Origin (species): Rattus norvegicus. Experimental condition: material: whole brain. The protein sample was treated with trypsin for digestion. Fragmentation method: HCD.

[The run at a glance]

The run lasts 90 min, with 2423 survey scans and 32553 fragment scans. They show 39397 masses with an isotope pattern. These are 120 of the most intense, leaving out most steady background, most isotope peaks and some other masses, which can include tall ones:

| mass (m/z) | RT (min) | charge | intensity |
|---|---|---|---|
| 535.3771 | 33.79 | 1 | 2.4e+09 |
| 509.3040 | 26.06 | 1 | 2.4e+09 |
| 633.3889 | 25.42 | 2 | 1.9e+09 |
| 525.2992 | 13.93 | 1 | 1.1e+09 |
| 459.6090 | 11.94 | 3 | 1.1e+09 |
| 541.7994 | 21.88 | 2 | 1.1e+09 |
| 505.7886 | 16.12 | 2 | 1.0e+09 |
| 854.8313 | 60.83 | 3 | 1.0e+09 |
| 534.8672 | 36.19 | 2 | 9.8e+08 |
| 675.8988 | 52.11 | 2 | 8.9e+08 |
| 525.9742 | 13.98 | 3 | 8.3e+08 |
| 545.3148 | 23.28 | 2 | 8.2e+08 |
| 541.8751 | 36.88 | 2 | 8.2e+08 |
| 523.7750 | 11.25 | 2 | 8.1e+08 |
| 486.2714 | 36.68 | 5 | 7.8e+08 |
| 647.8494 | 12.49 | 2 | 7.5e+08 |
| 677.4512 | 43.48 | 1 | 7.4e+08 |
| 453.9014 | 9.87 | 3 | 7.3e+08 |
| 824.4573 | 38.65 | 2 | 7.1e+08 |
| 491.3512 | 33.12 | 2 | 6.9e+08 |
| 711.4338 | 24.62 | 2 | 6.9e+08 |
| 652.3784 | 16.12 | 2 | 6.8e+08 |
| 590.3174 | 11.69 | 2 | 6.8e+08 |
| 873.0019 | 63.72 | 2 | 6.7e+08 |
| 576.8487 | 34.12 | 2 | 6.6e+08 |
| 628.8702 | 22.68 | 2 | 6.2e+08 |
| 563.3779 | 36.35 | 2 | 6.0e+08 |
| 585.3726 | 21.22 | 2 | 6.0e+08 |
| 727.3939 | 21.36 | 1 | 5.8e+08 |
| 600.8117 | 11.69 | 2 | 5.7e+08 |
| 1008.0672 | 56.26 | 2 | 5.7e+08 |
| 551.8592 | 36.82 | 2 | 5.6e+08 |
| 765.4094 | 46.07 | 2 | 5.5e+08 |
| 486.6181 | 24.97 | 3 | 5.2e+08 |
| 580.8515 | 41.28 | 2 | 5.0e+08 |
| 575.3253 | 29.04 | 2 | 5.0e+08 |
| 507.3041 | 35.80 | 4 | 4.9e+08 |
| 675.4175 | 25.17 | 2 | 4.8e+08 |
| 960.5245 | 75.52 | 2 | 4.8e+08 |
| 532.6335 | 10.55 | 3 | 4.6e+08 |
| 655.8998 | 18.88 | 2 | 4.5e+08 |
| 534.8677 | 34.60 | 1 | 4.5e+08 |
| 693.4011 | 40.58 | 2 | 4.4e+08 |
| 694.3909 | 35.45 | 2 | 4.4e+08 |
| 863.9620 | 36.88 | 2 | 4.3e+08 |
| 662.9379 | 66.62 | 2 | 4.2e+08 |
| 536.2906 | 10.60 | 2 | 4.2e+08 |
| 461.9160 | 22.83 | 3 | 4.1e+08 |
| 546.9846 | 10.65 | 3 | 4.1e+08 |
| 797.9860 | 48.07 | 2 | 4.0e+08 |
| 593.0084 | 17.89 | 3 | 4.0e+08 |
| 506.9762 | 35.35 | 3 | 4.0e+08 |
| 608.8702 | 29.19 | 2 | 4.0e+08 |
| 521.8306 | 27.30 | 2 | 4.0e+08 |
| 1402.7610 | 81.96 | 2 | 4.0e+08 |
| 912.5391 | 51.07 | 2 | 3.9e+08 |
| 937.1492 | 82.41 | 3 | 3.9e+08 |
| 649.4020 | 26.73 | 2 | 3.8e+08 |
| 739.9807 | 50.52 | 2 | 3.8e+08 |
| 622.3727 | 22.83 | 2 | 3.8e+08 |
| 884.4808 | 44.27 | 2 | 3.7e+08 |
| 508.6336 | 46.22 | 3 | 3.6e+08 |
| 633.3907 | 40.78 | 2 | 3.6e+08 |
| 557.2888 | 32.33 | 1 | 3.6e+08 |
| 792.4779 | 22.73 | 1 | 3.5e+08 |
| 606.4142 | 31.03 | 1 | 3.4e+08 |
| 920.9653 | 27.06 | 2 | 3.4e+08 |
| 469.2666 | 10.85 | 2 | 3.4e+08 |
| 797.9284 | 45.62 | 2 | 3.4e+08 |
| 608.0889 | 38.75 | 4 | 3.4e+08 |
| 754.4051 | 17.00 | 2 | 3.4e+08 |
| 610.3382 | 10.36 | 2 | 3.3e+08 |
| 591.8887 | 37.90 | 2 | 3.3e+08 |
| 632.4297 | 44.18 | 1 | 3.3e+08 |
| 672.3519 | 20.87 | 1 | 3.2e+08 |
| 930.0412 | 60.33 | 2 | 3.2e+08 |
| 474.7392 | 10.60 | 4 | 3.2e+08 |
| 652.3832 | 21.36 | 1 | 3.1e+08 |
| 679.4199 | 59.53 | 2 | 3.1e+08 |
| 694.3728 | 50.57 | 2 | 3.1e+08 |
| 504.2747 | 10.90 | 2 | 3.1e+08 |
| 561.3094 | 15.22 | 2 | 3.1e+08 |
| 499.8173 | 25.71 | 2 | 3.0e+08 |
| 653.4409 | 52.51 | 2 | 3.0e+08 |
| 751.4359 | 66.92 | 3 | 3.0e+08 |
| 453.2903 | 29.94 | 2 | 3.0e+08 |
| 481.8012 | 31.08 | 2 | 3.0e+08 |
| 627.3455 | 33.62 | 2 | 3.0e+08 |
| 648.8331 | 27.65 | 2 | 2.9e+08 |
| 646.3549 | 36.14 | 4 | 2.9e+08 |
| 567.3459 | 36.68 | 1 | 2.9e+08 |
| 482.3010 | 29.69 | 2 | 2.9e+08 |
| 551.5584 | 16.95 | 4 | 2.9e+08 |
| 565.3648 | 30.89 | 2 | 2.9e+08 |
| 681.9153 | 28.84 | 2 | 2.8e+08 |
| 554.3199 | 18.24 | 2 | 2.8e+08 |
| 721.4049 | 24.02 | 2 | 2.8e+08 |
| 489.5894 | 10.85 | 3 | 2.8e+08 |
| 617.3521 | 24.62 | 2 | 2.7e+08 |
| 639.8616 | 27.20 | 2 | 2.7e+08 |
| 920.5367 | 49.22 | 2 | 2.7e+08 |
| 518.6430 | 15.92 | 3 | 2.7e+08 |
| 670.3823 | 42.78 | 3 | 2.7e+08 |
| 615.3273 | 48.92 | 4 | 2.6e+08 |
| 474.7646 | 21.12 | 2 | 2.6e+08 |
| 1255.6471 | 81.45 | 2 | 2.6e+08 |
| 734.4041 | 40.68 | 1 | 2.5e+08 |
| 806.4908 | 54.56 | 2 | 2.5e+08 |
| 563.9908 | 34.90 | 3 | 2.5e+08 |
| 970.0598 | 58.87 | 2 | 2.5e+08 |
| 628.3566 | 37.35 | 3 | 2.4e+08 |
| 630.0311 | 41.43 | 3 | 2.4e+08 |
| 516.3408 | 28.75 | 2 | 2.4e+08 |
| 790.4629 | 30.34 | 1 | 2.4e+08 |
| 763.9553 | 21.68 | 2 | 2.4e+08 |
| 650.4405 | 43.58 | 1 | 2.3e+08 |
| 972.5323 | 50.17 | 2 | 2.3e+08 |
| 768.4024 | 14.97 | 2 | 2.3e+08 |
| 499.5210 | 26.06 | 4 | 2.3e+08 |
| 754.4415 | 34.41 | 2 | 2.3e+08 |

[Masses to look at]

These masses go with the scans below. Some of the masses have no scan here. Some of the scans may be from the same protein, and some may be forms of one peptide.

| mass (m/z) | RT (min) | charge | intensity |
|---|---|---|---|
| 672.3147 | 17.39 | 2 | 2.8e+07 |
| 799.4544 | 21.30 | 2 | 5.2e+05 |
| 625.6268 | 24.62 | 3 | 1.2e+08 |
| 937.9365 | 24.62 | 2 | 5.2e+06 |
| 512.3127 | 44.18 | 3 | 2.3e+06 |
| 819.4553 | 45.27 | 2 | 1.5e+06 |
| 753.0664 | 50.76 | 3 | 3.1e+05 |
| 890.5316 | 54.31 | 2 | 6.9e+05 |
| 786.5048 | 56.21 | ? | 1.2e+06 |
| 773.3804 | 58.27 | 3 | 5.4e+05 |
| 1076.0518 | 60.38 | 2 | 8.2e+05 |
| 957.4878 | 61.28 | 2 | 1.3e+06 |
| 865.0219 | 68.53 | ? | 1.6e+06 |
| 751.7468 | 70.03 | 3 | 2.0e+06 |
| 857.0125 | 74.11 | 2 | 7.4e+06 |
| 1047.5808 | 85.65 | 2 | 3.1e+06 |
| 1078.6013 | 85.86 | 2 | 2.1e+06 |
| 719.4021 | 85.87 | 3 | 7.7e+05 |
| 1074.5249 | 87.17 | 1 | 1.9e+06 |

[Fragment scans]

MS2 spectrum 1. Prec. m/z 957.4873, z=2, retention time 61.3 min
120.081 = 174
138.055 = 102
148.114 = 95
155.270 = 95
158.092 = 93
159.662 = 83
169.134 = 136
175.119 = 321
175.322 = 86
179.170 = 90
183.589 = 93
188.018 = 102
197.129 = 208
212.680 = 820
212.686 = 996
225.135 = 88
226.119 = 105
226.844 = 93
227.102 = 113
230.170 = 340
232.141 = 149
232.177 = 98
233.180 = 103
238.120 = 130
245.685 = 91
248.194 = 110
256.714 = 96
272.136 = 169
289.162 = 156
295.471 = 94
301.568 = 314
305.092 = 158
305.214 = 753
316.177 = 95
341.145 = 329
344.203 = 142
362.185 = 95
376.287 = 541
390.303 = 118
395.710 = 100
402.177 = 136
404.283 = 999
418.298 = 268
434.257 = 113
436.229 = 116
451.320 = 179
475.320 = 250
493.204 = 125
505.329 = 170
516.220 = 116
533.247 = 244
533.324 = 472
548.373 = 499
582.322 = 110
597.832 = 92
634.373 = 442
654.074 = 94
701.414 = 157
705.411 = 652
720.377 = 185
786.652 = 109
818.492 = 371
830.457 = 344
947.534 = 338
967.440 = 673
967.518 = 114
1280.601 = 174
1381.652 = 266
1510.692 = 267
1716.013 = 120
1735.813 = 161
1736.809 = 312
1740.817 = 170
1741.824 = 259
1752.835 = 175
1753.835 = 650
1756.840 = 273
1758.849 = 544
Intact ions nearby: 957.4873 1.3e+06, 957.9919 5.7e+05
Peak assignments: 175.119: y1 +R; 289.162: y2 +N; 436.229: y3 +F; 720.377: y6 +GLN; 967.440: y8 +SC[+57.0215]; 1280.601: y11 +ALE; 1381.652: y12 +T; 1510.692: y13 +E; 404.283: b1 +[+304.2071]-V; 533.324: b2 +E; 634.373: b3 +T; 705.411: b4 +A; 818.492: b5 +L; 947.534: b6 +E; 158.092: y1-NH3; 272.136: y2-NH3; 533.247: y4-NH3; 376.287: a1; 505.329: a2; 305.092: int(SC[+57.0215]G); 120.081: immonium F; 305.214: whole tag
Proposed peptides:
1. [+304.2071]-VETALESC[+57.0215]GLNFNR, 0.99

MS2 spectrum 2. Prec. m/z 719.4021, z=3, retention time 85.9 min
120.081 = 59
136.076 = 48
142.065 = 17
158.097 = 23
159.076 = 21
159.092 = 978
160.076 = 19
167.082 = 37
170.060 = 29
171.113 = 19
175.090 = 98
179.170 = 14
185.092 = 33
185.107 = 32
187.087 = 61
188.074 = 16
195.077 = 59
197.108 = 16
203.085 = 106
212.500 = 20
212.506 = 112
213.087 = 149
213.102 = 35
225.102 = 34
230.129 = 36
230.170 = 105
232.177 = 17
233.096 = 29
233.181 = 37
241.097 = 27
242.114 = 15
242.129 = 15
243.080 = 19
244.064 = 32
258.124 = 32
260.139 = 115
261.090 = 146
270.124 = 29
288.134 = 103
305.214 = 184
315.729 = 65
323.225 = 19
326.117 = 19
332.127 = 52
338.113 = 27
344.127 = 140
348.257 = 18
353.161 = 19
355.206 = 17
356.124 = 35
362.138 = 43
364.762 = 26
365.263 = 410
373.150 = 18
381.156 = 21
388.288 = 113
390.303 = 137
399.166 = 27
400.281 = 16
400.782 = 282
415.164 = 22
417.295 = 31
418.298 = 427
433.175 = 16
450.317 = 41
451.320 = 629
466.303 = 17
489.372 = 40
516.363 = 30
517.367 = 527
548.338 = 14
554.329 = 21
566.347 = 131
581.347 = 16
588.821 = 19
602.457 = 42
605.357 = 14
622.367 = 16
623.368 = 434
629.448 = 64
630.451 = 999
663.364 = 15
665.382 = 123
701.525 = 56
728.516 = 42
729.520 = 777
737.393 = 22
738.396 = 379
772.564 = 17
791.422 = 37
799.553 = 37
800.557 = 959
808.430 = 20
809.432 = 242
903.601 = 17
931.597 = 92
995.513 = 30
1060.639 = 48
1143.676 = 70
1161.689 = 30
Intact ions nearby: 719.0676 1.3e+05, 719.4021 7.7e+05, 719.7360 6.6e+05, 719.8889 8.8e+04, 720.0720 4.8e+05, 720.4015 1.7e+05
Peak assignments: 451.320: y1 +K[+304.2071]; 566.347: y2 +D; 623.368: y3 +G; 738.396: y4 +D; 809.432: y5 +A; 995.513: y6 +W; 418.298: b1 +[+304.2071]-I; 517.367: b2 +V; 630.451: b3 +L; 729.520: b4 +V; 800.557: b5 +A; 931.597: b6 +M; 1060.639: b7 +E; 1161.689: b8 +T; 548.338: y2-H2O; 605.357: y3-H2O; 791.422: y5-H2O; 1143.676: b8-H2O; 390.303: a1; 489.372: a2; 602.457: a3; 701.525: a4; 772.564: a5; 903.601: a6; 171.113: int(VA); 175.090: int(AM-CO); 203.085: int(AM); 230.129: int(WA-CO); 233.096: int(ME-CO); 243.080: int(ME-H2O); 258.124: int(WA); 260.139: int(TW-CO); 261.090: int(ME); 270.124: int(TW-H2O); 288.134: int(TW); 332.127: int(AME); 344.127: int(MET-H2O); 362.138: int(MET); 373.150: int(WAD); 433.175: int(AMET); 159.092: immonium W; 305.214: whole tag
Proposed peptides:
1. [+304.2071]-IVLVAMETWADGDK[+304.2071], 0.99

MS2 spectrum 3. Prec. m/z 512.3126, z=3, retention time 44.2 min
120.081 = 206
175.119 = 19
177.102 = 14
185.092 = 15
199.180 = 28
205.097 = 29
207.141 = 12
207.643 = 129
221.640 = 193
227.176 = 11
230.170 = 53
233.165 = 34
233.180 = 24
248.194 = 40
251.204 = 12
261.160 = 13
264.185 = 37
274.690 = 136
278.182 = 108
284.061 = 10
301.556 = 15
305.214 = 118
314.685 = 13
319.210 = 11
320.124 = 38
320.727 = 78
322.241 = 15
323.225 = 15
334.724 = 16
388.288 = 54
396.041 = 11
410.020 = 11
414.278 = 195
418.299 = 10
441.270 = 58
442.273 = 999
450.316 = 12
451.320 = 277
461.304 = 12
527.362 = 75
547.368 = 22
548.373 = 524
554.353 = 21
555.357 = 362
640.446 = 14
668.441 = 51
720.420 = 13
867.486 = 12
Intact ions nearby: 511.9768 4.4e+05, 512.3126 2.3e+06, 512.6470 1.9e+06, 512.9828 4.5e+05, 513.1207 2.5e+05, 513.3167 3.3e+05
Peak assignments: 451.320: y1 +K[+304.2071]; 548.373: y2 +P; 274.690: y2(2+); 720.420: y4 +GD; 867.486: y5 +F; 442.273: b1 +[+304.2071]-H; 221.640: b1(2+); 555.357: b2 +L; 278.182: b2(2+); 668.441: b3 +I; 334.724: b3(2+); 414.278: a1; 527.362: a2; 640.446: a3; 177.102: int(FG-CO); 199.180: int(LI-CO); 205.097: int(FG); 227.176: int(LI); 233.165: int(IF-CO); 261.160: int(IF); 320.124: int(FGD); 120.081: immonium F; 305.214: whole tag
Proposed peptides:
1. [+304.2071]-HLIFGDPK[+304.2071], 0.99

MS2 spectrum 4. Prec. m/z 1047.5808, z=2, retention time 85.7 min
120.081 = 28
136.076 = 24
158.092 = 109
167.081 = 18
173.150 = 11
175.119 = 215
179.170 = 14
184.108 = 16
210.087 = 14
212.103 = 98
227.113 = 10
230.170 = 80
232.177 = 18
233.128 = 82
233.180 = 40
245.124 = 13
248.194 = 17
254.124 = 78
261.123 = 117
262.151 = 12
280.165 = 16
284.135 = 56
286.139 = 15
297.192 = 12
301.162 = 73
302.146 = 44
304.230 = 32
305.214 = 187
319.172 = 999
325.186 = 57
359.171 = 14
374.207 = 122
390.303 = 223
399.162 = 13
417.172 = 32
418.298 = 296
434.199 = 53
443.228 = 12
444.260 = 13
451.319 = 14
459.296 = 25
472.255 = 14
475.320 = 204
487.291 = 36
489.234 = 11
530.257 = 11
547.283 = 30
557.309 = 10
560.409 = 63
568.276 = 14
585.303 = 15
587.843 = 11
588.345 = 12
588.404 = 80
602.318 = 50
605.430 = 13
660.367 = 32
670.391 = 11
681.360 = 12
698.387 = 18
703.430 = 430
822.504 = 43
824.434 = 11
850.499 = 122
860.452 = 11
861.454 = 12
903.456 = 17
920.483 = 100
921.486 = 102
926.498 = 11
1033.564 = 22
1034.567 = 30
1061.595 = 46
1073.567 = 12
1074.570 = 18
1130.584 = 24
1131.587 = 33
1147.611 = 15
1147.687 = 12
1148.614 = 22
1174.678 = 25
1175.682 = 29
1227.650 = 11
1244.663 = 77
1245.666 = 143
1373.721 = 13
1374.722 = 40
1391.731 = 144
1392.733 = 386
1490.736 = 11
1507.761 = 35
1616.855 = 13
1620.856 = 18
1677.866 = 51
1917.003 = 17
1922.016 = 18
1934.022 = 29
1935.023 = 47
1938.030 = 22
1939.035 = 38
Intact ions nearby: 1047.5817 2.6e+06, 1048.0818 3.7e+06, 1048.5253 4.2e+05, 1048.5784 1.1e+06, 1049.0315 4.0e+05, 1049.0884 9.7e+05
Peak assignments: 175.119: y1 +R; 262.151: y2 +S; 319.172: y3 +G; 434.199: y4 +D; 547.283: y5 +I; 660.367: y6 +L; 920.483: y8 +PY; 1033.564: y9 +L; 1147.611: y10 +N; 1244.663: y11 +P; 1391.731: y12 +F; 418.298: b1 +[+304.2071]-L; 475.320: b2 +G; 588.404: b3 +L; 703.430: b4 +D; 850.499: b5 +F; 1061.595: b7 +PN; 1174.678: b8 +L; 158.092: y1-NH3; 245.124: y2-NH3; 301.162: y3-H2O; 302.146: y3-NH3; 417.172: y4-NH3; 530.257: y5-NH3; 903.456: y8-NH3; 1130.584: y10-NH3; 1373.721: y12-H2O; 390.303: a1; 560.409: a3; 822.504: a5; 184.108: int(PN-CO); 212.103: int(PN); 233.128: int(PY-CO); 261.123: int(PY); 286.139: int(GLD); 325.186: int(PNL); 359.171: int(FPN); 374.207: int(LPY); 472.255: int(FPNL); 487.291: int(LPYL); 585.303: int(PNLPY); 602.318: int(PYLID); 698.387: int(PNLPYL); 120.081: immonium F; 136.076: immonium Y; 305.214: whole tag; 921.486: y8 iso1; 1131.587: y10-NH3 iso1; 1175.682: b8 iso1
Proposed peptides:
1. [+304.2071]-LGLDFPNLPYLIDGSR, 0.99

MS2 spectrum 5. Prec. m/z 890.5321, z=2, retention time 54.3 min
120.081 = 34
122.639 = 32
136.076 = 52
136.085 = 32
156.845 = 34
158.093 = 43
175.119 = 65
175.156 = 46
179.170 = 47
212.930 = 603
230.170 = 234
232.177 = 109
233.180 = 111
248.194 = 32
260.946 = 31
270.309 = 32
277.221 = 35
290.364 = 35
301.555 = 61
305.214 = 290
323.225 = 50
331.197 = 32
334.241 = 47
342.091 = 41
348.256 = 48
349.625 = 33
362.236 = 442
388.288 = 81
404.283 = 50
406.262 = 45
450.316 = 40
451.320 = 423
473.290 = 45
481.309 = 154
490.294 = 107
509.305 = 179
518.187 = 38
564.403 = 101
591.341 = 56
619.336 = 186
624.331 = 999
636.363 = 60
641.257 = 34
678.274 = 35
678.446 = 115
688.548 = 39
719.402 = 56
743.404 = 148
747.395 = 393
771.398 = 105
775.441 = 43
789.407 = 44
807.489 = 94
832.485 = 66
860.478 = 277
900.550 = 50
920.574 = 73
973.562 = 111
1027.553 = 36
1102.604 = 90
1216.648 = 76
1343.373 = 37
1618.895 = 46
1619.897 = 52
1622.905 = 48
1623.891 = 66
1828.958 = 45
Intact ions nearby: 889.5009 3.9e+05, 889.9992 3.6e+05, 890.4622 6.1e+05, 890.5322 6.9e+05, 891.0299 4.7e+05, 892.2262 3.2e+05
Peak assignments: 451.320: y1 +K[+304.2071]; 564.403: y2 +I; 678.446: y3 +N; 807.489: y4 +E; 920.574: y5 +L; 362.236: b1 +[+304.2071]-G; 490.294: b2 +Q; 619.336: b3 +E; 747.395: b4 +Q; 860.478: b5 +L; 973.562: b6 +L; 1102.604: b7 +E; 1216.648: b8 +N; 334.241: a1; 591.341: a3; 719.402: a4; 832.485: a5; 305.214: whole tag
Proposed peptides:
1. [+304.2071]-GQEQLLENIK[+304.2071], 0.90

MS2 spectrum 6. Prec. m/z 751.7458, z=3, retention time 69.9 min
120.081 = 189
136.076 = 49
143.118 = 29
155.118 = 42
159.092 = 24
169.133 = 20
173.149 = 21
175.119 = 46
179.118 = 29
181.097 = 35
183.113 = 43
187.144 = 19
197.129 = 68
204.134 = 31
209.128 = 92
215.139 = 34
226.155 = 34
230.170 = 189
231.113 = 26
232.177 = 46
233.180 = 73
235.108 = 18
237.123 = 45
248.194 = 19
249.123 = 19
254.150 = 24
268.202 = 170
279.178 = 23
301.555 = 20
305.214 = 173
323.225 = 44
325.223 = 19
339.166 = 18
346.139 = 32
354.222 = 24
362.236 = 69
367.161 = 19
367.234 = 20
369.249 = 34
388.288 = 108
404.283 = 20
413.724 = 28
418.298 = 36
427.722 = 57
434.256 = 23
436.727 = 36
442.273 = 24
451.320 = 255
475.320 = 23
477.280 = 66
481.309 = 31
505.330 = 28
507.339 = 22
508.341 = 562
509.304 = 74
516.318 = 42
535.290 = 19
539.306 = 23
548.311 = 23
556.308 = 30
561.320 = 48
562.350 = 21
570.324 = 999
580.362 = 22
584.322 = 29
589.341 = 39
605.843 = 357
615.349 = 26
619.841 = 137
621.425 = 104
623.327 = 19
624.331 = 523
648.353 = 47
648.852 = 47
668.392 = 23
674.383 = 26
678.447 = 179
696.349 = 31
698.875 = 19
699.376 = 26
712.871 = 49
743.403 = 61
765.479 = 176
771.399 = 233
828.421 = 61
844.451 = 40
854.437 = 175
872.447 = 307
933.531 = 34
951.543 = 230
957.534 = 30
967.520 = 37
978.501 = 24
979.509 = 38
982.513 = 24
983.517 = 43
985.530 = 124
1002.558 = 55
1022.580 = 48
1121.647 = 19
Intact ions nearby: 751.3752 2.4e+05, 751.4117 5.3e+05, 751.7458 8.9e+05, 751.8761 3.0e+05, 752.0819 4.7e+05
Peak assignments: 451.320: y1 +K[+304.2071]; 508.341: y2 +G; 621.425: y3 +L; 678.447: y4 +G; 765.479: y5 +S; 951.543: y7 +GE; 1022.580: y8 +A; 1121.647: y9 +V; 362.236: b1 +[+304.2071]-G; 509.304: b2 +F; 624.331: b3 +D; 771.399: b4 +F; 872.447: b5 +T; 985.530: b6 +L; 933.531: y7-H2O; 854.437: b5-H2O; 967.520: b6-H2O; 481.309: a2; 743.403: a4; 844.451: a5; 957.534: a6; 187.144: int(TL-CO); 197.129: int(TL-H2O); 215.139: int(TL); 231.113: int(FT-H2O); 249.123: int(FT); 120.081: immonium F; 305.214: whole tag
Proposed peptides:
1. [+304.2071]-GFDFTLM[+15.9949]VAGESGLGK[+304.2071], 0.90

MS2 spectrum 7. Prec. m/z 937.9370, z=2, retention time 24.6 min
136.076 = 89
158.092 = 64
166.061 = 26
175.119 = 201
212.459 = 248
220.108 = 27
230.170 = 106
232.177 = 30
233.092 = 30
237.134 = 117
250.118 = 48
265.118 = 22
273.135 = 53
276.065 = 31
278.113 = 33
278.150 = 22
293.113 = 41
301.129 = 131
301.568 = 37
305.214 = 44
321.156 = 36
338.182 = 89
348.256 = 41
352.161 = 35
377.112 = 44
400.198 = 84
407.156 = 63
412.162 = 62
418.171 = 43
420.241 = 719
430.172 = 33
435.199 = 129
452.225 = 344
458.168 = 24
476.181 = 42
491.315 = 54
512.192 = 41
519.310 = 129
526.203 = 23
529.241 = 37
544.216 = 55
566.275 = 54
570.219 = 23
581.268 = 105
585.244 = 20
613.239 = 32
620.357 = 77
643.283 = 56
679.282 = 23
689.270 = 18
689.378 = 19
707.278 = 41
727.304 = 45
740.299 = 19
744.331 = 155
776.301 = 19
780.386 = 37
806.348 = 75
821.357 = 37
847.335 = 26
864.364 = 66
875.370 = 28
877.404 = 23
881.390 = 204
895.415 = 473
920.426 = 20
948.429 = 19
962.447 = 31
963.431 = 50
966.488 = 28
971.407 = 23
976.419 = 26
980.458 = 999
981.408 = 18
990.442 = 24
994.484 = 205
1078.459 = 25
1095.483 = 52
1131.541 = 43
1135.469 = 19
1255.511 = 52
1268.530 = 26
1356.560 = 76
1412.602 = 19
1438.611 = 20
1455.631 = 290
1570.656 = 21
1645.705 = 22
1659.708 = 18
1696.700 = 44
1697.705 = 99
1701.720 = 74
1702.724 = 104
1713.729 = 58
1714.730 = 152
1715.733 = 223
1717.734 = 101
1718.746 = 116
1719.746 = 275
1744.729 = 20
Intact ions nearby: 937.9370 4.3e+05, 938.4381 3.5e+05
Peak assignments: 175.119: y1 +R; 338.182: y2 +Y; 452.225: y3 +N; 581.268: y4 +E; 744.331: y5 +Y; 881.390: y6 +H; 980.458: y7 +V; 1095.483: y8 +D; 1255.511: y9 +C[+57.0215]; 1356.560: y10 +T; 1455.631: y11 +V; 420.241: b1 +[+304.2071]-D; 519.310: b2 +V; 620.357: b3 +T; 780.386: b4 +C[+57.0215]; 895.415: b5 +D; 994.484: b6 +V; 1131.541: b7 +H; 566.275: b7(2+); 158.092: y1-NH3; 321.156: y2-NH3; 435.199: y3-NH3; 727.304: y5-NH3; 864.364: y6-NH3; 962.447: y7-H2O; 963.431: y7-NH3; 1078.459: y8-NH3; 1438.611: y11-NH3; 877.404: b5-H2O; 491.315: a2; 966.488: a6; 237.134: int(VH); 250.118: int(NY-CO); 265.118: int(YE-CO); 273.135: int(HY-CO); 276.065: int(C[+57.0215]D); 278.113: int(NY); 293.113: int(YE); 301.129: int(HY); 352.161: int(DVH); 377.112: int(TC[+57.0215]D); 400.198: int(VHY); 407.156: int(YEN); 412.162: int(HYE-H2O); 430.172: int(HYE); 476.181: int(VTC[+57.0215]D); 512.192: int(C[+57.0215]DVH); 529.241: int(VHYE); 544.216: int(HYEN); 570.219: int(YENY); 136.076: immonium Y; 305.214: whole tag
Proposed peptides:
1. [+304.2071]-DVTC[+57.0215]DVHYENYR, 0.99

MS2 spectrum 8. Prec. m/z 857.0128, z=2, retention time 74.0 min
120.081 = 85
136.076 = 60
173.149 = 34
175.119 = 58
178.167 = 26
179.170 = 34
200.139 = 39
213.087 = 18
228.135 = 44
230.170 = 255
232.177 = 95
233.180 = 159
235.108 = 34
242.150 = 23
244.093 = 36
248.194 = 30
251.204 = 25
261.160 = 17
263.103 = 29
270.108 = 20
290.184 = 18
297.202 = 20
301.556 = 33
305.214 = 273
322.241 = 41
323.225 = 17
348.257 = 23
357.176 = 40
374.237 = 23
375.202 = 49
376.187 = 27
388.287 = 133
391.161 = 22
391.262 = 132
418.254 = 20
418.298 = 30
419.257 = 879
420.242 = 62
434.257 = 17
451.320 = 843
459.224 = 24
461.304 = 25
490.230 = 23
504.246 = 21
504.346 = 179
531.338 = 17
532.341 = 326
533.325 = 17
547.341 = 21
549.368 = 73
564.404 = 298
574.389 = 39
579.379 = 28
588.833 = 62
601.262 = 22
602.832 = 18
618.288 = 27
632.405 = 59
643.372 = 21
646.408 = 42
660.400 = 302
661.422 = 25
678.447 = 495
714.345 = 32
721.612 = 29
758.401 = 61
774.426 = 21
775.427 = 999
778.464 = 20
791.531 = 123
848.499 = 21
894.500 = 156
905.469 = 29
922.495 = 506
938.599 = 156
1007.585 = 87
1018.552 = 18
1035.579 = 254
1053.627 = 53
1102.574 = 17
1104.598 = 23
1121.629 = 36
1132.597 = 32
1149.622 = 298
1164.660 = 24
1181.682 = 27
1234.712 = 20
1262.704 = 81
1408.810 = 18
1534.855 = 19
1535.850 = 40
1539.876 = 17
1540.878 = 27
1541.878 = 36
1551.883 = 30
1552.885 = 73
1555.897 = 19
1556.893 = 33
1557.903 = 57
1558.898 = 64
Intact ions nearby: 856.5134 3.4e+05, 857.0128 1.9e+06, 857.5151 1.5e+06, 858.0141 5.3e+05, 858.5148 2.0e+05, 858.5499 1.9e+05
Peak assignments: 451.320: y1 +K[+304.2071]; 564.404: y2 +L; 678.447: y3 +N; 791.531: y4 +L; 1053.627: y6 +FD; 419.257: b1 +[+304.2071]-N; 660.400: b3 +QL; 922.495: b5 +FD; 1035.579: b6 +L; 1149.622: b7 +N; 1262.704: b8 +L; 661.422: y3-NH3; 643.372: b3-NH3; 905.469: b5-NH3; 1018.552: b6-NH3; 1132.597: b7-NH3; 391.262: a1; 632.405: a3; 894.500: a5; 1007.585: a6; 1121.629: a7; 1234.712: a8; 848.499: parent-NH3(2+); 200.139: int(LN-CO); 228.135: int(LN); 235.108: int(FD-CO); 242.150: int(QL); 261.160: int(LF); 263.103: int(FD); 376.187: int(LFD); 490.230: int(FDLN); 504.246: int(QLFD); 120.081: immonium F; 305.214: whole tag
Proposed peptides:
1. [+304.2071]-NQLFDLNLK[+304.2071], 0.60
2. anything else, 0.40

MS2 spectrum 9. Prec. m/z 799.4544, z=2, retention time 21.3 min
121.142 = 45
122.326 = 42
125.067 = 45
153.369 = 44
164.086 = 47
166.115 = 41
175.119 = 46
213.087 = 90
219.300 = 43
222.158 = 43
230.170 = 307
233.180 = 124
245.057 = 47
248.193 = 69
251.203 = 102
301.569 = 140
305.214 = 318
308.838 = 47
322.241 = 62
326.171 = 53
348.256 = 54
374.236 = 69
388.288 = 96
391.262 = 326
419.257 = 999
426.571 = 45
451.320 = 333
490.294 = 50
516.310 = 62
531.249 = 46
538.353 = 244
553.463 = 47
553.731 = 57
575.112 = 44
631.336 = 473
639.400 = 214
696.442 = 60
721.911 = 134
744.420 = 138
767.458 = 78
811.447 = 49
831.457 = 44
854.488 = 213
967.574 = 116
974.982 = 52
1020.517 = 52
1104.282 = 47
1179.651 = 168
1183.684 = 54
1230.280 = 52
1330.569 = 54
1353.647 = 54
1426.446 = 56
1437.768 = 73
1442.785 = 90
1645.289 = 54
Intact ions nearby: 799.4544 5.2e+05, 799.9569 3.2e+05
Peak assignments: 451.320: y1 +K[+304.2071]; 538.353: y2 +S; 639.400: y3 +T; 767.458: y4 +Q; 854.488: y5 +S; 967.574: y6 +L; 1179.651: y8 +PD; 419.257: b1 +[+304.2071]-N; 516.310: b2 +P; 631.336: b3 +D; 744.420: b4 +L; 831.457: b5 +S; 391.262: a1; 213.087: int(PD); 326.171: int(PDL); 305.214: whole tag
Proposed peptides:
1. [+304.2071]-NPDLSQTSK[+304.2071], 0.99

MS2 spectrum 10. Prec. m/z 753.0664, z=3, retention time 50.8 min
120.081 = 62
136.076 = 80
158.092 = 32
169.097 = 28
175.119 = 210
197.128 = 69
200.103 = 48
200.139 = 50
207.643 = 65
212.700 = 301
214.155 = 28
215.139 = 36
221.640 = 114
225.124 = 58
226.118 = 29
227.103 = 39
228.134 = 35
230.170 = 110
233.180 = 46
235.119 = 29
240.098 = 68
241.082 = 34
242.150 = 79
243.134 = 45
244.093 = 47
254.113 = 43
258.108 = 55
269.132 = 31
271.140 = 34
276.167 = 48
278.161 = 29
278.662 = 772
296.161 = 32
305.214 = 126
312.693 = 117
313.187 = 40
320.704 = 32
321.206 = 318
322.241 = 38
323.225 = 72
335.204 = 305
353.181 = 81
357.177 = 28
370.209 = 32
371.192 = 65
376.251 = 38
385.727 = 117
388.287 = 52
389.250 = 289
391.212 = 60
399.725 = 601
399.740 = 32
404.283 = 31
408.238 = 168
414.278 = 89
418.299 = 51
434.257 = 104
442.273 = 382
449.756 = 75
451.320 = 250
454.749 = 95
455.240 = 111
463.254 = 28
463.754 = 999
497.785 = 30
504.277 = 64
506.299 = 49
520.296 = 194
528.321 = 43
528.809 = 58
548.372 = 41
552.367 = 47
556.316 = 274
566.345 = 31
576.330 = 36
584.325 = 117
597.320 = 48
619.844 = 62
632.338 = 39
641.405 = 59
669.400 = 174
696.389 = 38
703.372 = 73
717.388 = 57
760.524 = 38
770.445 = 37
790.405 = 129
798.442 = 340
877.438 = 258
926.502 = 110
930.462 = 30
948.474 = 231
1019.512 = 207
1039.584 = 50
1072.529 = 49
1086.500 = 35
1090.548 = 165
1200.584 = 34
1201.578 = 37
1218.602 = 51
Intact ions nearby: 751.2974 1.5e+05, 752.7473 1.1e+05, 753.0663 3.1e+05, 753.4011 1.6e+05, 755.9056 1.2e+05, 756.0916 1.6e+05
Peak assignments: 175.119: y1 +R; 276.167: y2 +T; 389.250: y3 +L; 504.277: y4 +D; 632.338: y5 +Q; 703.372: y6 +A; 790.405: y7 +S; 877.438: y8 +S; 948.474: y9 +A; 1019.512: y10 +A; 1090.548: y11 +A; 1218.602: y12 +Q; 442.273: b1 +[+304.2071]-H; 221.640: b1(2+); 556.316: b2 +N; 278.662: b2(2+); 669.400: b3 +L; 335.204: b3(2+); 798.442: b4 +E; 399.725: b4(2+); 926.502: b5 +Q; 463.754: b5(2+); 1039.584: b6 +L; 520.296: b6(2+); 584.325: b7(2+) +Q; 619.844: b8(2+) +A; 158.092: y1-NH3; 930.462: y9-H2O; 1072.529: y11-H2O; 1201.578: y12-NH3; 391.212: b4-NH3(2+); 454.749: b5-H2O(2+); 455.240: b5-NH3(2+); 414.278: a1; 528.321: a2; 641.405: a3; 770.445: a4; 197.128: int(LT-H2O); 200.103: int(QA); 200.139: int(NL-CO); 214.155: int(QL-CO); 215.139: int(LT); 225.124: int(LE-H2O); 228.134: int(NL); 240.098: int(EQ-H2O); 242.150: int(QL); 243.134: int(LE); 244.093: int(QD); 258.108: int(EQ); 271.140: int(QAA); 313.187: int(LQA); 353.181: int(LEQ-H2O); 357.177: int(NLE); 370.209: int(QLQ); 371.192: int(LEQ); 305.214: whole tag
Proposed peptides:
1. [+304.2071]-HNLEQLQAAASSAQDLTR, 0.99

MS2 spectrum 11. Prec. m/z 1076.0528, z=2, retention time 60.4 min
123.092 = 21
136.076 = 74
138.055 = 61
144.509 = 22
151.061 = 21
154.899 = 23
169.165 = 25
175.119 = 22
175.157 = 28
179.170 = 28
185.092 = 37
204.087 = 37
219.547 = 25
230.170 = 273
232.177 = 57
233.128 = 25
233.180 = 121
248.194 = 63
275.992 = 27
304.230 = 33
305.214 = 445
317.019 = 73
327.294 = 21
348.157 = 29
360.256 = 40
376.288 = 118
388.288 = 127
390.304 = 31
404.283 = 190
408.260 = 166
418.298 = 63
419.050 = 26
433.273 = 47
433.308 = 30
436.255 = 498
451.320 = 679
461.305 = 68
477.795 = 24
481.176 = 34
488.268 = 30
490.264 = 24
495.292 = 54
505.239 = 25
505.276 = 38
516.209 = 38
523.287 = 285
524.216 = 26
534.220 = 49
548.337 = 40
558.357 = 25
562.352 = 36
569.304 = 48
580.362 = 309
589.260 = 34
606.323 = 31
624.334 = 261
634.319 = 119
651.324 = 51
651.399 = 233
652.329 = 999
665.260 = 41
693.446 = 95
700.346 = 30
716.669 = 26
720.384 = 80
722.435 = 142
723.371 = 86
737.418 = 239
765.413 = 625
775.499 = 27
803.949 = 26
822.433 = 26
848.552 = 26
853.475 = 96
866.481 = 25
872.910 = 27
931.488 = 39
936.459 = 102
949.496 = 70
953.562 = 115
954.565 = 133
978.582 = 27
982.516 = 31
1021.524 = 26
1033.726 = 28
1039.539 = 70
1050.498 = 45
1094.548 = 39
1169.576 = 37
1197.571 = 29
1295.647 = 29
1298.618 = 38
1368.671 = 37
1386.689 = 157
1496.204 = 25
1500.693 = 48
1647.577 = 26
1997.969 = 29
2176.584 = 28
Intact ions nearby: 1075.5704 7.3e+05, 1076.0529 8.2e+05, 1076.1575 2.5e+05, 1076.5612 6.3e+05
Peak assignments: 451.320: y1 +K[+304.2071]; 580.362: y2 +E; 651.399: y3 +A; 722.435: y4 +A; 853.475: y5 +M; 982.516: y6 +E; 1039.539: y7 +G; 1386.689: y10 +PSY; 436.255: b1 +[+304.2071]-M; 523.287: b2 +S; 652.329: b3 +E; 765.413: b4 +L; 949.496: b6 +PS; 1169.576: b8 +YG; 1298.618: b9 +E; 1500.693: b11 +MA; 433.308: y1-H2O; 562.352: y2-H2O; 1021.524: y7-H2O; 1368.671: y10-H2O; 505.276: b2-H2O; 634.319: b3-H2O; 931.488: b6-H2O; 1094.548: b7-H2O; 408.260: a1; 495.292: a2; 624.334: a3; 737.418: a4; 185.092: int(PS); 348.157: int(PSY); 481.176: int(YGEM); 534.220: int(PSYGE); 665.260: int(PSYGEM); 136.076: immonium Y; 305.214: whole tag
Proposed peptides:
1. [+304.2071]-MSELPSYGEMAAEK[+304.2071], 0.99

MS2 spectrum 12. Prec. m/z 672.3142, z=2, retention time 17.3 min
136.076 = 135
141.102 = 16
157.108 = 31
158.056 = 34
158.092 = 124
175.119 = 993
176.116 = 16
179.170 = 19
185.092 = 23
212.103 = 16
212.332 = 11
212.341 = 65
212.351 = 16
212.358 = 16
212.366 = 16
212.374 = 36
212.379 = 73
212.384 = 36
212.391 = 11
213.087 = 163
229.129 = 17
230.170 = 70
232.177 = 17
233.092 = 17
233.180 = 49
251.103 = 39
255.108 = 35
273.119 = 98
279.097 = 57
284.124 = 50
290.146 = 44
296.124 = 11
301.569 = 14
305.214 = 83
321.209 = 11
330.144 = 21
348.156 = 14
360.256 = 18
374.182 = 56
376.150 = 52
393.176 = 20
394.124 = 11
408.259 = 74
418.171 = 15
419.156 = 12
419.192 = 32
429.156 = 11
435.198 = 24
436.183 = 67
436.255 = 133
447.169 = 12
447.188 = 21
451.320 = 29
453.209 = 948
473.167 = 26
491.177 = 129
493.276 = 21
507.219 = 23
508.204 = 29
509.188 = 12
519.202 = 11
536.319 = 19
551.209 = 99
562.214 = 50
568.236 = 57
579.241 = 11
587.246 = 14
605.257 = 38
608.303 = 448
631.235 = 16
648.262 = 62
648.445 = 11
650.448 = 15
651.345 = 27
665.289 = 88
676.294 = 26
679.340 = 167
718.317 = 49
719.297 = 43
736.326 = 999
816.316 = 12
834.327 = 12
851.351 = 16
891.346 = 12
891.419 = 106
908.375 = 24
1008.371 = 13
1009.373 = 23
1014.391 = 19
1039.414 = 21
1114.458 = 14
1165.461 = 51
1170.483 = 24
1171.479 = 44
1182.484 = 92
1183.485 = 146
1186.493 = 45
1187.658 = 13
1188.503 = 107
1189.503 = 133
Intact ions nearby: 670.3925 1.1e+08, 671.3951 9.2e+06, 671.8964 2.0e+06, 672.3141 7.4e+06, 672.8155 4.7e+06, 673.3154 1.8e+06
Peak assignments: 175.119: y1 +R; 290.146: y2 +D; 453.209: y3 +Y; 568.236: y4 +D; 665.289: y5 +P; 736.326: y6 +A; 851.351: y7 +D; 908.375: y8 +G; 436.255: b1 +[+304.2071]-M; 493.276: b2 +G; 608.303: b3 +D; 679.340: b4 +A; 891.419: b6 +PD; 157.108: y1-H2O; 158.092: y1-NH3; 273.119: y2-NH3; 435.198: y3-H2O; 436.183: y3-NH3; 551.209: y4-NH3; 648.262: y5-NH3; 718.317: y6-H2O; 719.297: y6-NH3; 834.327: y7-NH3; 891.346: y8-NH3; 408.259: a1; 651.345: a4; 185.092: int(PD-CO); 213.087: int(PD); 251.103: int(DY-CO); 279.097: int(DY); 284.124: int(DAP); 376.150: int(PDY); 394.124: int(DYD); 447.188: int(APDY); 491.177: int(PDYD); 136.076: immonium Y; 305.214: whole tag
Proposed peptides:
1. [+304.2071]-MGDAPDYDR, 0.99

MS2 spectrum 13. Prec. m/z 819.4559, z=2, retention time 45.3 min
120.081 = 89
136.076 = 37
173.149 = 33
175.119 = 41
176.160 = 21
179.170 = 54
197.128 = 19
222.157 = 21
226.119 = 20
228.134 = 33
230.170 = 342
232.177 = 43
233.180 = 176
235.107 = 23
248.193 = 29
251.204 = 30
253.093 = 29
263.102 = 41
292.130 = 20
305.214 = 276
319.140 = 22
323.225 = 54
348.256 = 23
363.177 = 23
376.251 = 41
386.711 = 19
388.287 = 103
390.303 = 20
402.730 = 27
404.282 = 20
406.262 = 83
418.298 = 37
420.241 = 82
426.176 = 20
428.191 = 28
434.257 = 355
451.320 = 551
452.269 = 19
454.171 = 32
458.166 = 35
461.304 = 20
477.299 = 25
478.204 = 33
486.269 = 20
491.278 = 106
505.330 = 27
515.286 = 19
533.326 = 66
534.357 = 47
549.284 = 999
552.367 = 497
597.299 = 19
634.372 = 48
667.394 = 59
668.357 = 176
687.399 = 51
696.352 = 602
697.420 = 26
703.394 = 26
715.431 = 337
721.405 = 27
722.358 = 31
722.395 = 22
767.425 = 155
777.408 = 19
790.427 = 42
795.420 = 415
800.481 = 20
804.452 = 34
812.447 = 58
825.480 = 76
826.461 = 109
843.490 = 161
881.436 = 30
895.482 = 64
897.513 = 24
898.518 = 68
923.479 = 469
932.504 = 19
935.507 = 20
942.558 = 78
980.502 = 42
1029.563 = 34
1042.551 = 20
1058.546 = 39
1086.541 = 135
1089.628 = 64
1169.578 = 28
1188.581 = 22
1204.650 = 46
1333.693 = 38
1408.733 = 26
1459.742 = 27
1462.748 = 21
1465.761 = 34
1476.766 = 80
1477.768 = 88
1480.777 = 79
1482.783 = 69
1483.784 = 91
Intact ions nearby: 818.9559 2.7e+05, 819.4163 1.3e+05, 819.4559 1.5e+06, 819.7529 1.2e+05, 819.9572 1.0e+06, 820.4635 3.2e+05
Peak assignments: 451.320: y1 +K[+304.2071]; 552.367: y2 +T; 715.431: y3 +Y; 843.490: y4 +Q; 942.558: y5 +V; 1089.628: y6 +F; 1204.650: y7 +D; 434.257: b1 +[+304.2071]-E; 549.284: b2 +D; 696.352: b3 +F; 795.420: b4 +V; 923.479: b5 +Q; 1086.541: b6 +Y; 534.357: y2-H2O; 697.420: y3-H2O; 825.480: y4-H2O; 826.461: y4-NH3; 777.408: b4-H2O; 1169.578: b7-H2O; 406.262: a1; 668.357: a3; 767.425: a4; 895.482: a5; 1058.546: a6; 228.134: int(VQ); 235.107: int(DF-CO); 263.102: int(DF); 292.130: int(QY); 120.081: immonium F; 136.076: immonium Y; 305.214: whole tag
Proposed peptides:
1. [+304.2071]-EDFVQYTK[+304.2071], 0.99

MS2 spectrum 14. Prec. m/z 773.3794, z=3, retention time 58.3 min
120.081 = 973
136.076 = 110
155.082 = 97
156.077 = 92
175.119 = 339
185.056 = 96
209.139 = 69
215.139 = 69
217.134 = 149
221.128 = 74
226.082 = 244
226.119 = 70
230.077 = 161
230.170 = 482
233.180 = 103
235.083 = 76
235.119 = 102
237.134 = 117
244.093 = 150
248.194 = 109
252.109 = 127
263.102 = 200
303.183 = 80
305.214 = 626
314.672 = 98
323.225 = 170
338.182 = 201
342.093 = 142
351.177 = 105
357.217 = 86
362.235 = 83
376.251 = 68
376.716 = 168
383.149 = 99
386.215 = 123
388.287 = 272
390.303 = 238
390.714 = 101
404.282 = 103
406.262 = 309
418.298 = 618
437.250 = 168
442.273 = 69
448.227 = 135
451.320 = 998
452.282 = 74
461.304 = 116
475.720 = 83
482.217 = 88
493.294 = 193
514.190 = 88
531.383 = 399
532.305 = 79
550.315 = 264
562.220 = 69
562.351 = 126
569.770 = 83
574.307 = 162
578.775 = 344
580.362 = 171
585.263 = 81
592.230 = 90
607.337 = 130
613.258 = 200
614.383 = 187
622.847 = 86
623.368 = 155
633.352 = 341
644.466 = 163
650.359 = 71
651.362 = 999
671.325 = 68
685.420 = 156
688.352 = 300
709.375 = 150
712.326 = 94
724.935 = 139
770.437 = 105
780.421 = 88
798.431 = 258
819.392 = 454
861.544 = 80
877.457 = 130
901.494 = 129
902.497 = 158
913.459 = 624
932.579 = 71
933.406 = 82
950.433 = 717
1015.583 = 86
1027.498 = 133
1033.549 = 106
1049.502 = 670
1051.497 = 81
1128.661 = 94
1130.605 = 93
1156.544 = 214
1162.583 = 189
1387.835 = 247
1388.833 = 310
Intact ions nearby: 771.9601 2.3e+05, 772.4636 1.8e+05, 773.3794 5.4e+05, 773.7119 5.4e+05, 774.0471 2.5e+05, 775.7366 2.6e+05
Peak assignments: 175.119: y1 +R; 338.182: y2 +Y; 437.250: y3 +V; 574.307: y4 +H; 688.352: y5 +N; 819.392: y6 +M; 950.433: y7 +M; 475.720: y7(2+); 1049.502: y8 +V; 1162.583: y9 +I; 406.262: b1 +[+304.2071]-T; 493.294: b2 +S; 550.315: b3 +G; 651.362: b4 +T; 798.431: b5 +F; 913.459: b6 +D; 1027.498: b7 +N; 1156.544: b8 +E; 671.325: y5-NH3; 933.406: y7-NH3; 532.305: b3-H2O; 633.352: b4-H2O; 780.421: b5-H2O; 623.368: a4; 770.437: a5; 209.139: int(HV-CO); 226.082: int(NE-H2O); 230.077: int(DN); 237.134: int(HV); 244.093: int(NE); 252.109: int(NH); 263.102: int(FD); 351.177: int(NHV); 383.149: int(MNH); 482.217: int(MNHV); 514.190: int(MMNH); 120.081: immonium F; 136.076: immonium Y; 305.214: whole tag
Proposed peptides:
1. [+304.2071]-TSGTFDNEIVMMNHVYR, 0.99

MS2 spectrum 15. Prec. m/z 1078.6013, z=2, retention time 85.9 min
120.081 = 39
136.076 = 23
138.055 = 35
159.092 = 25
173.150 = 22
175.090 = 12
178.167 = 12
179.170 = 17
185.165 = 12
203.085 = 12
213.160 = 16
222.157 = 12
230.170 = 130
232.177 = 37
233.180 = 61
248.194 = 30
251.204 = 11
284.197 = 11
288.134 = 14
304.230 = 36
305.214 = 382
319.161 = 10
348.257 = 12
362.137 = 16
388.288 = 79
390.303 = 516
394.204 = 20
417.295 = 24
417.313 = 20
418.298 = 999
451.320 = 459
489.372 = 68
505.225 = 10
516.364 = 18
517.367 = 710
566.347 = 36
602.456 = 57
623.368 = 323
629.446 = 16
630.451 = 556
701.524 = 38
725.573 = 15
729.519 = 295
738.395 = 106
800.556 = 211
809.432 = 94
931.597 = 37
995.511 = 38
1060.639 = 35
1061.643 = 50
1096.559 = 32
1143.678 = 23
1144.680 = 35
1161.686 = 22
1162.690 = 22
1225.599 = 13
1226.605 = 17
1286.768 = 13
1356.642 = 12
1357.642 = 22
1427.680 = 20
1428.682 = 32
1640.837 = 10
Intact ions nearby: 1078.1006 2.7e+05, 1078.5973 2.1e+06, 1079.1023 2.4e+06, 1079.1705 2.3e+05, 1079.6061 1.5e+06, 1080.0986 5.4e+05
Same neutral mass as scan 2, at another charge and at about the same time. Recurring here: scan 2's b7, b8, y1, y2, y3, y4, y5 and y6.
Peak assignments: 451.320: y1 +K[+304.2071]; 566.347: y2 +D; 623.368: y3 +G; 738.395: y4 +D; 809.432: y5 +A; 995.511: y6 +W; 1096.559: y7 +T; 1225.599: y8 +E; 1356.642: y9 +M; 1427.680: y10 +A; 418.298: b1 +[+304.2071]-I; 517.367: b2 +V; 630.451: b3 +L; 729.519: b4 +V; 800.556: b5 +A; 931.597: b6 +M; 1060.639: b7 +E; 1161.686: b8 +T; 1143.678: b8-H2O; 390.303: a1; 489.372: a2; 602.456: a3; 701.524: a4; 175.090: int(AM-CO); 185.165: int(VL-CO); 203.085: int(AM); 213.160: int(VL); 284.197: int(LVA); 288.134: int(TW); 362.137: int(MET); 159.092: immonium W; 305.214: whole tag; 1162.690: b8 iso1; 1226.605: y8 iso1; 1428.682: y10 iso1
Proposed peptides:
1. [+304.2071]-IVLVAMETWADGDK[+304.2071], 0.99

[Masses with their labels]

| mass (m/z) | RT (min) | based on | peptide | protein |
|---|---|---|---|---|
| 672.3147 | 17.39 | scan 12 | [+304.2071]-MGDAPDYDR | Gstm1 (or a close relative) |
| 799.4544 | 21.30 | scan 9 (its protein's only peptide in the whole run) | [+304.2071]-NPDLSQTSK[+304.2071] | Zfp592 (rests on one peptide) |
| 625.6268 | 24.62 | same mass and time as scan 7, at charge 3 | [+304.2071]-DVTC[+57.0215]DVHYENYR | Septin5 (or a close relative) |
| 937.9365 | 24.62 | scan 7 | [+304.2071]-DVTC[+57.0215]DVHYENYR | Septin5 (or a close relative) |
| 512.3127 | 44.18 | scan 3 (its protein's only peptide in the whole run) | [+304.2071]-HLIFGDPK[+304.2071] | Nsmce3 (rests on one peptide) |
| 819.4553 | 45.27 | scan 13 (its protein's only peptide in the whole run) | [+304.2071]-EDFVQYTK[+304.2071] | Unc13c (rests on one peptide) |
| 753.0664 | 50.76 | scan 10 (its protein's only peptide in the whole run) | [+304.2071]-HNLEQLQAAASSAQDLTR | Dhx34 (rests on one peptide) |
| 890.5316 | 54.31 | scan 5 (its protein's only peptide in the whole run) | [+304.2071]-GQEQLLENIK[+304.2071] | Hsf1 (rests on one peptide) |
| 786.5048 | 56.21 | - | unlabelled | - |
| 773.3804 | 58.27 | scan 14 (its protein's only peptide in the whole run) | [+304.2071]-TSGTFDNEIVMMNHVYR | Mast3 (rests on one peptide) |
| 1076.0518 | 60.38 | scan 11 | [+304.2071]-MSELPSYGEMAAEK[+304.2071] | Ehbp1 |
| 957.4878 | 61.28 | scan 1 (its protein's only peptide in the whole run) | [+304.2071]-VETALESC[+57.0215]GLNFNR | Plcb3 (rests on one peptide) |
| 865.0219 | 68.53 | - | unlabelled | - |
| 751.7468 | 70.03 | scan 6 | [+304.2071]-GFDFTLM[+15.9949]VAGESGLGK[+304.2071] | Septin5 (or a close relative) |
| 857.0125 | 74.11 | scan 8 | [+304.2071]-NQLFDLNLK[+304.2071] (uncertain) | - |
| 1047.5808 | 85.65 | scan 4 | [+304.2071]-LGLDFPNLPYLIDGSR | Gstm1 |
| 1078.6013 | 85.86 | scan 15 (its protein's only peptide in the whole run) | [+304.2071]-IVLVAMETWADGDK[+304.2071] | Adam11 (rests on one peptide) |
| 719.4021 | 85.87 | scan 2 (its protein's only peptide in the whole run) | [+304.2071]-IVLVAMETWADGDK[+304.2071] | Adam11 (rests on one peptide) |
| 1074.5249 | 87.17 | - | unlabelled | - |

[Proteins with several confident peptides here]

- Scans 4 and 12: 2 peptides of Glutathione S-transferase Mu 1 (Gstm1, P04905). These scans cover residues 35-43 and 53-68 of its 218 residues. 1 of the peptides could also come from a close relative.
- Scans 6 and 7: 2 peptides of Isoform 2 of Septin-5 (Septin5, Q9JJM9-2). These scans cover residues 51-66 and 306-317 of its 378 residues. Each could also come from a close relative.